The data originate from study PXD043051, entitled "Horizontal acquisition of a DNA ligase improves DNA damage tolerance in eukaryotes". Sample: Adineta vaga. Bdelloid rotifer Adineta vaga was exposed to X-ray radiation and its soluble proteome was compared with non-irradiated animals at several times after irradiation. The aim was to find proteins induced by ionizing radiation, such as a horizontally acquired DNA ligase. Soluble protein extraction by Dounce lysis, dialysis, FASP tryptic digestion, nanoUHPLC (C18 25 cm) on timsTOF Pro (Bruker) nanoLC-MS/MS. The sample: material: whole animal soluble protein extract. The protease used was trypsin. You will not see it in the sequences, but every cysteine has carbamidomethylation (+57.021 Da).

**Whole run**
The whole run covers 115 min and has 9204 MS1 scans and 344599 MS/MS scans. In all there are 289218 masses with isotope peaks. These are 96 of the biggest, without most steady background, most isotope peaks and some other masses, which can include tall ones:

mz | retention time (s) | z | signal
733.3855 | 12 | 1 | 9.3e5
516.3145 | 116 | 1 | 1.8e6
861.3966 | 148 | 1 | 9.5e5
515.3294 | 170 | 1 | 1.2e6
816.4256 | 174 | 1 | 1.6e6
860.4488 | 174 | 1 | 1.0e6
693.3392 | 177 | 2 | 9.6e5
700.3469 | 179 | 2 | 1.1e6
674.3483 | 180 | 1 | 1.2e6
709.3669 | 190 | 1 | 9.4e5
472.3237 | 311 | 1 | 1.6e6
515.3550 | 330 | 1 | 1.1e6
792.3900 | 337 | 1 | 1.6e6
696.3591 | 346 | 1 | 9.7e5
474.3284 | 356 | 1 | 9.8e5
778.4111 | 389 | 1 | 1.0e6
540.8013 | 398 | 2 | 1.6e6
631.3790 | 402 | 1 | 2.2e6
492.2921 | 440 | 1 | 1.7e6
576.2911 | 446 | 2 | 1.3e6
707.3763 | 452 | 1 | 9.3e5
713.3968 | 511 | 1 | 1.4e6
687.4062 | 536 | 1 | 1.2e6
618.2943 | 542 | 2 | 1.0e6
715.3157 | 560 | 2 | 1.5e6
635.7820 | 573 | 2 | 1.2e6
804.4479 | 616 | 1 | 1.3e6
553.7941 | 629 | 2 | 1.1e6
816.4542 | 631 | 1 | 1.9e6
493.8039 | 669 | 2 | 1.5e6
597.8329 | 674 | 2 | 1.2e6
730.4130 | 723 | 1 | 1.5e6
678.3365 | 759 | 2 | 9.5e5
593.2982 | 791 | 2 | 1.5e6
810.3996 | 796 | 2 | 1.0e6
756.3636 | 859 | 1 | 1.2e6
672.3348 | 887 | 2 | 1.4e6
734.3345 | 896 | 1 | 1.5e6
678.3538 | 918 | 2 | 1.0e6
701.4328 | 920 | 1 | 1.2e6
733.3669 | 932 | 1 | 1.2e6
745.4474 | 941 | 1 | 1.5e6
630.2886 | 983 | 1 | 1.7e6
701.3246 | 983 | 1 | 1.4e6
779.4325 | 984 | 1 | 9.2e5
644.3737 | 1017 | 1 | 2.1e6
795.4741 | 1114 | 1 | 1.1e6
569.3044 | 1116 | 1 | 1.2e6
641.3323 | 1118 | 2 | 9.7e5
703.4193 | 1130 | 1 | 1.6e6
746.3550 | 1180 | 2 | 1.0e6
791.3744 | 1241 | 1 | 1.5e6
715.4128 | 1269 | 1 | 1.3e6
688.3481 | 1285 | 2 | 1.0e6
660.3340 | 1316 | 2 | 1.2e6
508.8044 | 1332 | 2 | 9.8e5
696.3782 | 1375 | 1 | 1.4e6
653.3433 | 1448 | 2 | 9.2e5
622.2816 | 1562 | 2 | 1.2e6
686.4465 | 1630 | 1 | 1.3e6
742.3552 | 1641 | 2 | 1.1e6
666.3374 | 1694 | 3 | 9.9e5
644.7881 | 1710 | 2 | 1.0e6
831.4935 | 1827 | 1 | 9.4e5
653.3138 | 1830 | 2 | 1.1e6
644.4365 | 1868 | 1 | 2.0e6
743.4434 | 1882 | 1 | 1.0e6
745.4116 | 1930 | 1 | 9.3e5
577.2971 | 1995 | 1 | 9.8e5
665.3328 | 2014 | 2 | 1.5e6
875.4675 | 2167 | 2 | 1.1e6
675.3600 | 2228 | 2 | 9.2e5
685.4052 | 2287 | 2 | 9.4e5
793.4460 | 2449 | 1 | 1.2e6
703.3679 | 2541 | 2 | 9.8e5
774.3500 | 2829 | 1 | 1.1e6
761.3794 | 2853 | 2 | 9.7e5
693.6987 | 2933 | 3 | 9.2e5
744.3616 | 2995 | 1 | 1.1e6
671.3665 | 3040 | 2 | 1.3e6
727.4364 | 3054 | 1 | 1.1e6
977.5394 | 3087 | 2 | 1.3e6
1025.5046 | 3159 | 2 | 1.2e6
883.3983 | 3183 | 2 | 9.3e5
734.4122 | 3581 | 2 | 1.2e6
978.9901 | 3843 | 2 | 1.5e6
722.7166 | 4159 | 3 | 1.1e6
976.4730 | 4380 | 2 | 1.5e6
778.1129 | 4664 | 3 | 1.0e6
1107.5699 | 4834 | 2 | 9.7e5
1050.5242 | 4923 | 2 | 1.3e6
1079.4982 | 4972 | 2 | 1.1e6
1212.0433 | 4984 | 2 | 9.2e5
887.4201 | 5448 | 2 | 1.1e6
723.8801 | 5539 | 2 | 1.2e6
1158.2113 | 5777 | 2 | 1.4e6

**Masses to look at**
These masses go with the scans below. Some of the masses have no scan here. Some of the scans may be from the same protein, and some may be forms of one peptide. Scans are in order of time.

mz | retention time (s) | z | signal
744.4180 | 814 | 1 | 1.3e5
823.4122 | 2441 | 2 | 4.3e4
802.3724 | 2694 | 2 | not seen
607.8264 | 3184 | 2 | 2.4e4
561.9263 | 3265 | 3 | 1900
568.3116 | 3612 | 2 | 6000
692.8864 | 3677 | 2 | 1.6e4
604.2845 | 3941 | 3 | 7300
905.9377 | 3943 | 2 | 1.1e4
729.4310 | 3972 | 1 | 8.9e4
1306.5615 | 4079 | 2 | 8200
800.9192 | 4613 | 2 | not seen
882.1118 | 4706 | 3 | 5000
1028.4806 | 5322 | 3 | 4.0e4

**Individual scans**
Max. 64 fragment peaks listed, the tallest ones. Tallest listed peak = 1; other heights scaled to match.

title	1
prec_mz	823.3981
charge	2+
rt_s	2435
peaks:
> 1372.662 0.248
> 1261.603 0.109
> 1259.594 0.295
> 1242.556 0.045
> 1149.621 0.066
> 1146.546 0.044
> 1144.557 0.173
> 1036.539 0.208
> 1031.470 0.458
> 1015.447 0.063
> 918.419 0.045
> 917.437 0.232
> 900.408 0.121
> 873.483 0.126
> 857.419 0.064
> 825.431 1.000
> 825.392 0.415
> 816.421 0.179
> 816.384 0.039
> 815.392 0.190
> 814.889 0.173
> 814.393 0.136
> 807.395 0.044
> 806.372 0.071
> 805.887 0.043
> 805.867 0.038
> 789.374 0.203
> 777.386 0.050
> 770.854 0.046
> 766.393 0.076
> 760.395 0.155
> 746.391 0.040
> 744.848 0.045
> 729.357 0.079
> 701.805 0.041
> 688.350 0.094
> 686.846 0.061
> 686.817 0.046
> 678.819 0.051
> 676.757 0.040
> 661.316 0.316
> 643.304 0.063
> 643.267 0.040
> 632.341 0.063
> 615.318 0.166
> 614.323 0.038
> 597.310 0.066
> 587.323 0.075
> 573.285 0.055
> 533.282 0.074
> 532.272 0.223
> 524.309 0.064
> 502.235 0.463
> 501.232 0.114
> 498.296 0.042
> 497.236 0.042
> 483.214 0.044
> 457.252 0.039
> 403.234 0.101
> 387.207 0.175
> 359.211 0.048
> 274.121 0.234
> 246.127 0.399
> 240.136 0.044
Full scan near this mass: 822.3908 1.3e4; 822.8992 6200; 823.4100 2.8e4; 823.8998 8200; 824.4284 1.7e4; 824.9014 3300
Ion assignments: 246.127 a2; 274.121 b2; 359.211 a3; 387.207 b3; 403.234 y3; 502.235 b4; 532.272 y4; 587.323 a5; 597.310 b5-H2O; 615.318 b5; 643.304 y5-H2O; 661.316 y5; 686.846 y11++; 729.357 b6; 789.374 y6; 814.393 parent-H2O++; 814.889 parent-NH3++; 815.392 parent-NH3++ 13C; 857.419 b7; 900.408 y7-NH3; 917.437 y7; 1031.470 y8; 1144.557 y9; 1242.556 y10-NH3; 1259.594 y10; 1372.662 y11
Ranked matches:
  CIIDLNQQEEQQK | 99%

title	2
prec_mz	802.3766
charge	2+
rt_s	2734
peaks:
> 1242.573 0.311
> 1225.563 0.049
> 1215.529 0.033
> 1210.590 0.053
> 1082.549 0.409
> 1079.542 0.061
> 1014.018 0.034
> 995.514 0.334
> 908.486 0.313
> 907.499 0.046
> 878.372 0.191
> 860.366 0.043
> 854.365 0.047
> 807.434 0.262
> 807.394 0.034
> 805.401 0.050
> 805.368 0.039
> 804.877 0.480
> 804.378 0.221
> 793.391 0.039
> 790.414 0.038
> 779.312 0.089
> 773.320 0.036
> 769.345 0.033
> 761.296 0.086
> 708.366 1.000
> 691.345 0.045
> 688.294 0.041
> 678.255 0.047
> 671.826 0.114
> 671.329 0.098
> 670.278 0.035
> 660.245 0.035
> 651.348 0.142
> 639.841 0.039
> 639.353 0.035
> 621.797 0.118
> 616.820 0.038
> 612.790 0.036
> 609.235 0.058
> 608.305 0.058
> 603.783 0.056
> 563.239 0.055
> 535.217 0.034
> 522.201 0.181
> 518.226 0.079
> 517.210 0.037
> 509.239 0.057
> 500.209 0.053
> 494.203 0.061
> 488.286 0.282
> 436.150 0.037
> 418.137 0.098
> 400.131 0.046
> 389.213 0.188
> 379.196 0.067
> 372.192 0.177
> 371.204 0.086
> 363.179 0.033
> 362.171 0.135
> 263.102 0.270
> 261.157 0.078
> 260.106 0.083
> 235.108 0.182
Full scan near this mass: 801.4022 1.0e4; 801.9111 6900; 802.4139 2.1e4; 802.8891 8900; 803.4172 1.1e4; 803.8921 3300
Ion assignments: 235.108 a2; 260.106 int(VC); 261.157 y2; 263.102 b2; 362.171 b3; 371.204 y3-H2O; 372.192 y3-NH3; 389.213 y3; 436.150 int(CSST); 488.286 y4; 494.203 a4; 522.201 b4; 609.235 b5; 612.790 y11-H2O++; 621.797 y11++; 651.348 y5; 671.329 y12++; 671.826 y12++ 13C; 678.255 b6-H2O; 691.345 y6-NH3; 708.366 y6; 779.312 b7-H2O; 790.414 y7-NH3; 807.434 y7; 878.372 b8-H2O; 908.486 y8; 995.514 y9; 1082.549 y10; 1215.529 b11; 1225.563 y11-NH3; 1242.573 y11
Ranked matches:
  DFVCSSTVGYVQNK | 99%

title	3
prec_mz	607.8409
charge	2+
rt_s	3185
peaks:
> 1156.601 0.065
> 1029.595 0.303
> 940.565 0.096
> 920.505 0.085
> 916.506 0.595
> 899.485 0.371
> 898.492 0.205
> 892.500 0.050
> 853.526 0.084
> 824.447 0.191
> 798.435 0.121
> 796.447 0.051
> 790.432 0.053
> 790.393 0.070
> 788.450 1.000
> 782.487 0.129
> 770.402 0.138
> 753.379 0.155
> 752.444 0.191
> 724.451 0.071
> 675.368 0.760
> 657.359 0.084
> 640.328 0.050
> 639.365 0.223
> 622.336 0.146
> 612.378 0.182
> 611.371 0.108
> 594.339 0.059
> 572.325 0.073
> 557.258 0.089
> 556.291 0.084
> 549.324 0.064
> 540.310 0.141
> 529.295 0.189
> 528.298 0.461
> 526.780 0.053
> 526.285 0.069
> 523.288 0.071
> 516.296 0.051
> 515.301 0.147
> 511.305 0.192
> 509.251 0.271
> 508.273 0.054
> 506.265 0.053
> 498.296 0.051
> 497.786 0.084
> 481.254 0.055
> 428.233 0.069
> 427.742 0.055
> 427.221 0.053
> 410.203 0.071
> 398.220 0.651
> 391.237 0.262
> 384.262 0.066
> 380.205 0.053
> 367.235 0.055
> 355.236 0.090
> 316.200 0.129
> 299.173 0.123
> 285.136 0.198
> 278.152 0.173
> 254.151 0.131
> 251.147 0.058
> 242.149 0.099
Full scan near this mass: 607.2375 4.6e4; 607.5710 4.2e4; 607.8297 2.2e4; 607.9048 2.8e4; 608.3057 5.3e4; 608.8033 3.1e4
Ion assignments: 242.149 int(LQ); 278.152 y2; 285.136 int(FH); 299.173 b3; 355.236 int(LQL); 391.237 y3; 398.220 int(LFH); 410.203 b4-NH3; 511.305 int(LFHL); 515.301 y8++; 523.288 b5-NH3; 528.298 y4; 540.310 b5; 572.325 y9++; 675.368 y5; 788.450 y6; 796.447 a7; 824.447 b7; 899.485 y7-NH3; 916.506 y7; 920.505 b8-NH3; 1029.595 y8
Ranked matches:
  ANLQLFHLMK | 99%

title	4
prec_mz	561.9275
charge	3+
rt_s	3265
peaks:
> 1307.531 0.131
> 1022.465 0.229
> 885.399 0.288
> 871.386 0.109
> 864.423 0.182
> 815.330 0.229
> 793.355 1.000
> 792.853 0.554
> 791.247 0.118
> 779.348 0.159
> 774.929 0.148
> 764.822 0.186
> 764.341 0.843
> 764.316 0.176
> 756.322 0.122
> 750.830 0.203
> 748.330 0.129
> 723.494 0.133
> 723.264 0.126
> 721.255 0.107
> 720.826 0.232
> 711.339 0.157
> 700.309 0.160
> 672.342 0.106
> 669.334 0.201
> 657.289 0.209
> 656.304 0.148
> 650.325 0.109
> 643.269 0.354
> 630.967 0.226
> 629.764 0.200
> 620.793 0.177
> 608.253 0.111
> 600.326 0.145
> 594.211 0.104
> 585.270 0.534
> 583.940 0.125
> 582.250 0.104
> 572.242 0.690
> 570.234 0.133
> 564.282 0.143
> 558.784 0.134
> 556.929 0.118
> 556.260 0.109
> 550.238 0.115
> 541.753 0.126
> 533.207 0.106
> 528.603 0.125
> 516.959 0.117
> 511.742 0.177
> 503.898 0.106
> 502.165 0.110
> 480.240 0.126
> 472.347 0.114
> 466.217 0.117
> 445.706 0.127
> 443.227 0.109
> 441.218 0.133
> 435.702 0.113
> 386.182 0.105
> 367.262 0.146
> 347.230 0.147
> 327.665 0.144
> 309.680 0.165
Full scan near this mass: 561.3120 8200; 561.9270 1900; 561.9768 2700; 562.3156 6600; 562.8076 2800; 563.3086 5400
Ion assignments: 441.218 y3; 511.742 y8++; 556.260 parent-NH3+++; 585.270 y9++; 620.793 y10++; 656.304 y11++; 657.289 y5; 720.826 y12++; 764.341 y13++; 792.853 y14++; 793.355 y14++ 13C; 885.399 y7; 1022.465 y8
Ranked matches:
  VGSEAAFHDISEYMK | 99%

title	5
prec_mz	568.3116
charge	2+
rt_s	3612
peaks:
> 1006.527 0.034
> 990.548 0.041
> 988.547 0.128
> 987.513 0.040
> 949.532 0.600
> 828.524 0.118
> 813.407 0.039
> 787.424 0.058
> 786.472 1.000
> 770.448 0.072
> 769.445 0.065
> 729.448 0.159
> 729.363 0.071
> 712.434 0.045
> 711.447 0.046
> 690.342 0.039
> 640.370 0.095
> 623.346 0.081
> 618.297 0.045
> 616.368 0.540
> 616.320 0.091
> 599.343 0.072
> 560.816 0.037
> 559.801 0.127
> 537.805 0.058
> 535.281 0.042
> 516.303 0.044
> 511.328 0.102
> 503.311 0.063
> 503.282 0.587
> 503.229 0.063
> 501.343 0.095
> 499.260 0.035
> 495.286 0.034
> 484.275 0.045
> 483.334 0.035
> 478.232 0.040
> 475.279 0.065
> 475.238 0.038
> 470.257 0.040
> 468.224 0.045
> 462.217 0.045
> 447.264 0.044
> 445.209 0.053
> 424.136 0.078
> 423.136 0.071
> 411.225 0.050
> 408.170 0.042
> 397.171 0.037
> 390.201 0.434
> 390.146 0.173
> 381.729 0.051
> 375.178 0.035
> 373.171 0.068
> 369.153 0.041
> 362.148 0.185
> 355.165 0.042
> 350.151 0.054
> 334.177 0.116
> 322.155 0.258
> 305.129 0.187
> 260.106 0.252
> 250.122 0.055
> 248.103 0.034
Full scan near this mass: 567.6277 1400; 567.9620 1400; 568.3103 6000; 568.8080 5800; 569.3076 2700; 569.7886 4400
Ion assignments: 322.155 a2; 334.177 int(YGI); 350.151 b2; 373.171 y3-NH3; 390.201 y3; 447.264 int(YGIL); 475.279 y8++; 503.282 y4; 559.801 parent-NH3++; 599.343 y5-NH3; 616.368 y5; 711.447 y6-H2O; 712.434 y6-NH3; 729.448 y6; 769.445 y7-NH3; 786.472 y7; 949.532 y8
Ranked matches:
  WYGILLNEK | 99%

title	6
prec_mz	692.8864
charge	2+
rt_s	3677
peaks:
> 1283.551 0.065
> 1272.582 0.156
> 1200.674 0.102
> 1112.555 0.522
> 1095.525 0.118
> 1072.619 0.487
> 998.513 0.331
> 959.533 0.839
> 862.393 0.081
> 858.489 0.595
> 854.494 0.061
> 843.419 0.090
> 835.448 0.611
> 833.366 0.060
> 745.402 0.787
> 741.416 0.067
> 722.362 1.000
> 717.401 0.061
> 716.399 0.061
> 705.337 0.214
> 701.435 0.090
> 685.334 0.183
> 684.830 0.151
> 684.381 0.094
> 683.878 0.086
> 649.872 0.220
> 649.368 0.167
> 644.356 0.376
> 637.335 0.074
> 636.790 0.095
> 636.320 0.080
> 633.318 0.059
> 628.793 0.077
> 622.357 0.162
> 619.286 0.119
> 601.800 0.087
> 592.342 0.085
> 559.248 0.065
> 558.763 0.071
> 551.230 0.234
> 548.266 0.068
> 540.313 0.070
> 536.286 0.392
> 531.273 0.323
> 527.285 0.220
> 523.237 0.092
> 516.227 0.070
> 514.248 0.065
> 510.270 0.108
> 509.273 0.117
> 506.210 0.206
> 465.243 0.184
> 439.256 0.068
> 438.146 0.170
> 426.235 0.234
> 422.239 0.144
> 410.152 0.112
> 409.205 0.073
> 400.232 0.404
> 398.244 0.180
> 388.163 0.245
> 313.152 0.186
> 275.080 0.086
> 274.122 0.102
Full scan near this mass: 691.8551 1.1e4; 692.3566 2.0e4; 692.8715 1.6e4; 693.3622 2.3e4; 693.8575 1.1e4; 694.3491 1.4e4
Ion assignments: 313.152 b3; 400.232 y3; 409.205 b4-NH3; 426.235 b4; 509.273 b5-H2O; 514.248 y4-NH3; 527.285 b5; 531.273 y4; 622.357 b6-H2O; 644.356 y5; 649.368 y11++; 649.872 y11++ 13C; 683.878 parent-H2O++; 684.381 parent-NH3++; 741.416 b7; 745.402 y6; 854.494 b8; 858.489 y7; 959.533 y8; 1072.619 y9; 1200.674 y10
Ranked matches:
  SPQLTLTLMPQR | 99%
Likely co-fragmented peptide: LCNYLWANGFK (2+, m/z 693.34): 274.122 b2; 388.163 b3; 465.243 y4; 536.286 y5; 551.230 b4; 722.362 y6; 835.448 y7; 998.513 y8; 1112.555 y9; 1272.582 y10

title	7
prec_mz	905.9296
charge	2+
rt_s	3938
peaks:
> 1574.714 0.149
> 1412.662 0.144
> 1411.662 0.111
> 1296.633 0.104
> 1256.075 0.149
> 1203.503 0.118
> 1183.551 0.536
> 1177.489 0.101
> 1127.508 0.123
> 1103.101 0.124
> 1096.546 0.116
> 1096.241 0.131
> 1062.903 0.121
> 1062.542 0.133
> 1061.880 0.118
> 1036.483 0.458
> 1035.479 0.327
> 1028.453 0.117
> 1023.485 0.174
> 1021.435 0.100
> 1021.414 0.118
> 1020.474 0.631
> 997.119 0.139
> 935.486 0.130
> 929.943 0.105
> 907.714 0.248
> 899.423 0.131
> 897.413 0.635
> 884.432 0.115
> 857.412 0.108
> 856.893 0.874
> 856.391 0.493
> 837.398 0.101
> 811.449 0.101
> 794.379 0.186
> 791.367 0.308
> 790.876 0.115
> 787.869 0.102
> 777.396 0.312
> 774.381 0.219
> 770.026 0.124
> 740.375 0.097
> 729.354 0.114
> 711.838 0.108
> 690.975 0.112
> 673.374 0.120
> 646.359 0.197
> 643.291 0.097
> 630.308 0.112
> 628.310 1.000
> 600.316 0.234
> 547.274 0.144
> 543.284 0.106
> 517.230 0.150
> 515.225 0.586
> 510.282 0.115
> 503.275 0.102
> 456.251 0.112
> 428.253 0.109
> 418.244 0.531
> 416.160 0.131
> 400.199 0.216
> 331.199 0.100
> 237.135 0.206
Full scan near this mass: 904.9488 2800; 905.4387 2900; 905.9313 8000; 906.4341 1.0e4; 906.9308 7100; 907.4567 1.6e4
Ion assignments: 237.135 b2; 400.199 b3; 416.160 int(HYD); 418.244 y4; 515.225 b4; 600.316 a5; 628.310 b5; 646.359 y6; 777.396 y7; 787.869 y13++; 791.367 b6; 856.391 y14++; 856.893 y14++ 13C; 897.413 parent-NH3++; 1020.474 y9; 1183.551 y10; 1296.633 y11; 1411.662 y12; 1412.662 y12 13C; 1574.714 y13
Ranked matches:
  VHYDIYNEMLDAATR | 99%

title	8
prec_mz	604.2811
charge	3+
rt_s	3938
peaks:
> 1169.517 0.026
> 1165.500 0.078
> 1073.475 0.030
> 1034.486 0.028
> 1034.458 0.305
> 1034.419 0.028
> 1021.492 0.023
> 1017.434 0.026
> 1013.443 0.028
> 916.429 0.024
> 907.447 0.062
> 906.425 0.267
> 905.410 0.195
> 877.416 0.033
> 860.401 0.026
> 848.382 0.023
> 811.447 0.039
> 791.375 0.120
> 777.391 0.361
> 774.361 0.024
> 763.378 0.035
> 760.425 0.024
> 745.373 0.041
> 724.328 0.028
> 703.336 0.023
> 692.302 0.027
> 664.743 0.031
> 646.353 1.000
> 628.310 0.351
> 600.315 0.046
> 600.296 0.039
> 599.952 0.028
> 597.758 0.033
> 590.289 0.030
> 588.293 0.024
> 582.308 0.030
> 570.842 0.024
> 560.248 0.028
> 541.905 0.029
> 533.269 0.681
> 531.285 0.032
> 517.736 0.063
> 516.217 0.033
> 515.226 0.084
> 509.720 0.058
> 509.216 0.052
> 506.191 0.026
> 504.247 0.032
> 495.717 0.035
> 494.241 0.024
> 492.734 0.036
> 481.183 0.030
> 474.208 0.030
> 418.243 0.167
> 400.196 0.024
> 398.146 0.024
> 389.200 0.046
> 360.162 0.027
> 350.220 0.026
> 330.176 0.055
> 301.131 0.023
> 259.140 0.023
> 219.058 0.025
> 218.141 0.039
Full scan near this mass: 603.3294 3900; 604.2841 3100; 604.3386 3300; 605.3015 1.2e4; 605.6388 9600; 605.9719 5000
The same neutral mass as scan 7, in a different charge state and at about the same time. The peaks in common include scan 7's b3, b4, b5, b6, y4, y6 and y7.
Ion assignments: 259.140 y2-NH3; 301.131 int(HY); 330.176 y3-NH3; 360.162 int(MLD); 389.200 y7++; 400.196 b3; 418.243 y4; 509.216 b8-NH3++; 509.720 b8-NH3++ 13C; 515.226 b4; 517.736 b8++; 533.269 y5; 600.315 a5; 628.310 b5; 646.353 y6; 763.378 a6; 777.391 y7; 791.375 b6; 877.416 a7; 905.410 b7; 1017.434 b8-NH3; 1034.458 b8; 1165.500 b9
Ranked matches:
  VHYDIYNEMLDAATR | 90%

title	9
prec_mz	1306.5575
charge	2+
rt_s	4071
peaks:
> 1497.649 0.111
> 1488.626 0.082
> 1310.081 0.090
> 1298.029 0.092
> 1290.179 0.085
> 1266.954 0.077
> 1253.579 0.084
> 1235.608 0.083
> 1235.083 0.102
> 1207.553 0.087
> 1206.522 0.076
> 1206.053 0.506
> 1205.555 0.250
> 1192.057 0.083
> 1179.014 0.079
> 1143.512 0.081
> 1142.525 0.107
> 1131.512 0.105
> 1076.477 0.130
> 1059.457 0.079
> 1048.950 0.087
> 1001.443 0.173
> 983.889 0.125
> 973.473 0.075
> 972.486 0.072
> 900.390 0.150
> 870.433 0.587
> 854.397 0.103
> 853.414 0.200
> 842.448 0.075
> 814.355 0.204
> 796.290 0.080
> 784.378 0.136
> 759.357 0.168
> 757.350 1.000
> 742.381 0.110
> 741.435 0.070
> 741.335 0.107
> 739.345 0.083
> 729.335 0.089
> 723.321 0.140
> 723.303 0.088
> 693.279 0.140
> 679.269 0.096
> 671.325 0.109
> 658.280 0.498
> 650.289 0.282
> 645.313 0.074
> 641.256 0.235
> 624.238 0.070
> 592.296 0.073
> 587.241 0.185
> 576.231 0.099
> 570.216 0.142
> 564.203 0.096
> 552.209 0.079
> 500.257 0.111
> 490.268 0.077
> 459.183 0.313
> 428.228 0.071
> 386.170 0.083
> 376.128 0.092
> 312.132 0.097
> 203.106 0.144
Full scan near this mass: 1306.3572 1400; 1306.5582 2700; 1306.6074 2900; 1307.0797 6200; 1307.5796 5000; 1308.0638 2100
Ion assignments: 312.132 b3-H2O; 386.170 int(QEQ); 459.183 b4; 490.268 y4; 570.216 b5-NH3; 587.241 b5; 641.256 b6-NH3; 650.289 y5; 658.280 b6; 739.345 b7-H2O; 757.350 b7; 853.414 b8-NH3; 870.433 b8; 900.390 y7; 1001.443 y8; 1131.512 b10
Ranked matches:
  SNQEQAVITCDFSMTSYCVSER | 90%

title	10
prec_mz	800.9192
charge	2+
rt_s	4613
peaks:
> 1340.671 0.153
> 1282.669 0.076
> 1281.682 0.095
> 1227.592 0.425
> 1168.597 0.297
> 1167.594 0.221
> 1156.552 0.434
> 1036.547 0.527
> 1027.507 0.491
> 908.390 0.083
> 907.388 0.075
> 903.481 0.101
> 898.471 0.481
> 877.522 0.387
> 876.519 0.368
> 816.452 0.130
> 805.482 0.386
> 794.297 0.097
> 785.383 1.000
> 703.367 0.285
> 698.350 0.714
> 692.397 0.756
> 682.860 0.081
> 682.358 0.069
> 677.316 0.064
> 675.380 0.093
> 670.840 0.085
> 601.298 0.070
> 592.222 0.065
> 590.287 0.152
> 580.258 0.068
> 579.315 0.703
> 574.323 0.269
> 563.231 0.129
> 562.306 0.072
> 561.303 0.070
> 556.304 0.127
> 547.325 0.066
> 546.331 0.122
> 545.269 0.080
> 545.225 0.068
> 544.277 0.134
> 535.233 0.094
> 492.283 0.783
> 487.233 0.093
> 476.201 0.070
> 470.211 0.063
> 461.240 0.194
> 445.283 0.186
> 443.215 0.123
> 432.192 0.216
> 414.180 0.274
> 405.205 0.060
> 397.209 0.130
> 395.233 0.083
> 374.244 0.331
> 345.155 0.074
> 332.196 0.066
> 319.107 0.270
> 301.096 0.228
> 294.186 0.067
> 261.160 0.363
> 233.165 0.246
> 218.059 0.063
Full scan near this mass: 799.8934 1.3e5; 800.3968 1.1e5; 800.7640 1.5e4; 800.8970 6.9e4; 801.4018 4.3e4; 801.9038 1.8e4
Ion assignments: 233.165 a2; 261.160 b2; 374.244 b3; 397.209 y3; 443.215 int(LAEE); 445.283 b4; 544.277 y4; 546.331 a5; 574.323 b5; 601.298 y5; 670.840 y12++; 698.350 y6; 703.367 b6; 785.383 y7; 816.452 b7; 898.471 y8; 903.481 b8; 1027.507 y9; 1156.552 y10; 1227.592 y11; 1340.671 y12
Ranked matches:
  FLLAEEISPGFYSK | 99%
Likely co-fragmented peptide: GCTLMCAILSPTFK (2+, m/z 799.89): 218.059 b2; 319.107 b3; 432.192 b4; 492.283 y4; 563.231 b5; 579.315 y5; 692.397 y6; 794.297 b7; 805.482 y7; 876.519 y8; 907.388 b8; 1036.547 y9; 1167.594 y10

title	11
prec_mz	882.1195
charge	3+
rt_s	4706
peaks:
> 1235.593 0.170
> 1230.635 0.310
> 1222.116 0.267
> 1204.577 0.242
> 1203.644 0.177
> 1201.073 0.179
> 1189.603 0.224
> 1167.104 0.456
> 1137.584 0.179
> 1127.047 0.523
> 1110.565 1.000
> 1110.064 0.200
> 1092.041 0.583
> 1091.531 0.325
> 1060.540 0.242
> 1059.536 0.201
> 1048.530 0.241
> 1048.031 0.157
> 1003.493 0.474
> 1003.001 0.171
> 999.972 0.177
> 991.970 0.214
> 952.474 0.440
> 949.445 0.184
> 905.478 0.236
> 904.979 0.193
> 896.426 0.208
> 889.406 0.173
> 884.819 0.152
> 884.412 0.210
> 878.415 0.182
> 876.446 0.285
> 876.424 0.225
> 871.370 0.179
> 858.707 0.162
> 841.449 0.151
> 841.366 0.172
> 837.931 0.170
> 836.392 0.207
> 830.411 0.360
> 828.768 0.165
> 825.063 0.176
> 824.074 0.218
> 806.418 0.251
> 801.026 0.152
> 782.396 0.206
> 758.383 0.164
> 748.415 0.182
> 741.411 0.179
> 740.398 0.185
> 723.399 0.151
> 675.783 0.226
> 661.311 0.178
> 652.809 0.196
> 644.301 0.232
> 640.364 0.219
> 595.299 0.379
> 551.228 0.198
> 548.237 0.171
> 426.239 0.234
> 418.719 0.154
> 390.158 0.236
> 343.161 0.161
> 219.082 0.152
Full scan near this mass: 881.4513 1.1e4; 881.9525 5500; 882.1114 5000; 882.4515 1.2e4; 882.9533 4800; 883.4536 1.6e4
Ion assignments: 426.239 b4; 551.228 y4; 640.364 b6; 723.399 b7-H2O; 741.411 b7; 830.411 y14++; 836.392 y7; 876.446 parent-NH3+++; 904.979 b16++; 905.478 b16++ 13C; 952.474 y16++; 1003.001 y17++; 1048.530 y9; 1059.536 y18++; 1110.064 y19++; 1222.116 y21-NH3++; 1230.635 y21++
Ranked matches:
  SPQLTLTLMPQRN[Deamidated]DIVALTCESR | 55%
  SPQLTLTLMPQ[Deamidated]RNDIVALTCESR | 30%
  other | 15%

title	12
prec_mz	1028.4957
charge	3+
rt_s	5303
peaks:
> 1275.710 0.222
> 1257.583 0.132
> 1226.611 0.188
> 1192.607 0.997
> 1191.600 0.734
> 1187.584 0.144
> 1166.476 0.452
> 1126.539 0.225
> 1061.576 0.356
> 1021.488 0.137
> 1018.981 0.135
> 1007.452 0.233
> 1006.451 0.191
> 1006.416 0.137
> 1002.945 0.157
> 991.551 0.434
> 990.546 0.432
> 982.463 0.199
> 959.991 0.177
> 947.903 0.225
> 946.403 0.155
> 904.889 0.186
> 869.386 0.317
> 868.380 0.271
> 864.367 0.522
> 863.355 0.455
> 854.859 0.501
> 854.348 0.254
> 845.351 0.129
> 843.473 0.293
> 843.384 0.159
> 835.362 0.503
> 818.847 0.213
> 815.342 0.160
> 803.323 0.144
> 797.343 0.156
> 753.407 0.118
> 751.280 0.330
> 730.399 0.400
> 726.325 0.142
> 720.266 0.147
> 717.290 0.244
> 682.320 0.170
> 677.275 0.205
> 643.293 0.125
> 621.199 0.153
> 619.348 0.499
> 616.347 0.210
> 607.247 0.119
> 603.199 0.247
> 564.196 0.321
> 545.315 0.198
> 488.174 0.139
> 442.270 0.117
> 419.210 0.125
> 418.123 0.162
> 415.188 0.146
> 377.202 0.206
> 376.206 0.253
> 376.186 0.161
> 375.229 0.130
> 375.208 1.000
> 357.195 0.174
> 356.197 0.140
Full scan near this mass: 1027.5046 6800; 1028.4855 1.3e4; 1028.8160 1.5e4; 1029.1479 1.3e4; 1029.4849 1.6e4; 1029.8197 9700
Ion assignments: 357.195 y3-H2O; 375.208 y3; 418.123 int(CPC); 442.270 b4; 545.315 y5; 616.347 y6; 730.399 y7; 843.384 b8; 843.473 y8; 990.546 y9; 991.551 y9 13C; 1006.451 b9; 1007.452 b9 13C; 1061.576 y10; 1166.476 b10; 1275.710 y12
Ranked matches:
  ILQSDGNDYCPCVNATTLAFINAGIPMK | 90%

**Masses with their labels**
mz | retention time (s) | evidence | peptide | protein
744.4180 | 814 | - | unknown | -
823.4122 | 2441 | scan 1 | CIIDLNQQEEQQK | Putative exosome complex component RRP41 (A0A813P977)
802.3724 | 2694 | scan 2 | DFVCSSTVGYVQNK | Putative exosome complex component RRP41 (A0A813P977)
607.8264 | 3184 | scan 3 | ANLQLFHLMK | a variant or close relative of Putative exosome complex component RRP41 (A0A813P977)
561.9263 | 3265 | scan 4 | VGSEAAFHDISEYMK | Putative exosome complex component RRP41 (A0A813P977)
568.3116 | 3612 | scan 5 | WYGILLNEK | Regulator of microtubule dynamics protein 1 (A0A815DM77)
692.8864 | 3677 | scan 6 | SPQLTLTLMPQR | a variant or close relative of Putative exosome complex component RRP41 (A0A813P977)
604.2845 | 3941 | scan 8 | VHYDIYNEMLDAATR | Putative exosome complex component RRP41 (A0A813P977)
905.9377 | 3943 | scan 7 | VHYDIYNEMLDAATR | Putative exosome complex component RRP41 (A0A813P977)
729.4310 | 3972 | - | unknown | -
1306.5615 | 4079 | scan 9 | SNQEQAVITCDFSMTSYCVSER | Putative exosome complex component RRP41 (A0A813P977)
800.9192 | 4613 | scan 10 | FLLAEEISPGFYSK | Regulator of microtubule dynamics protein 1 (A0A815DM77)
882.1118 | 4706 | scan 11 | SPQLTLTLMPQRN[Deamidated]DIVALTCESR (site uncertain) | a variant or close relative of Putative exosome complex component RRP41 (A0A813P977)
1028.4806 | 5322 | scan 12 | ILQSDGNDYCPCVNATTLAFINAGIPMK | Putative exosome complex component RRP41 (A0A813P977)

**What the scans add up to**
- Scans 1, 2, 3, 4, 6, 7, 8, 9, 11 and 12: 9 peptides of Putative exosome complex component RRP41 (EDS130_LOCUS11635, A0A813P977, Adineta ricciae) or of its close relatives.
- Scans 5 and 10: 2 peptides of Regulator of microtubule dynamics protein 1 (IZO911_LOCUS33942, A0A815DM77, Adineta steineri). These scans cover residues 157-165 and 239-252 of its 313 residues.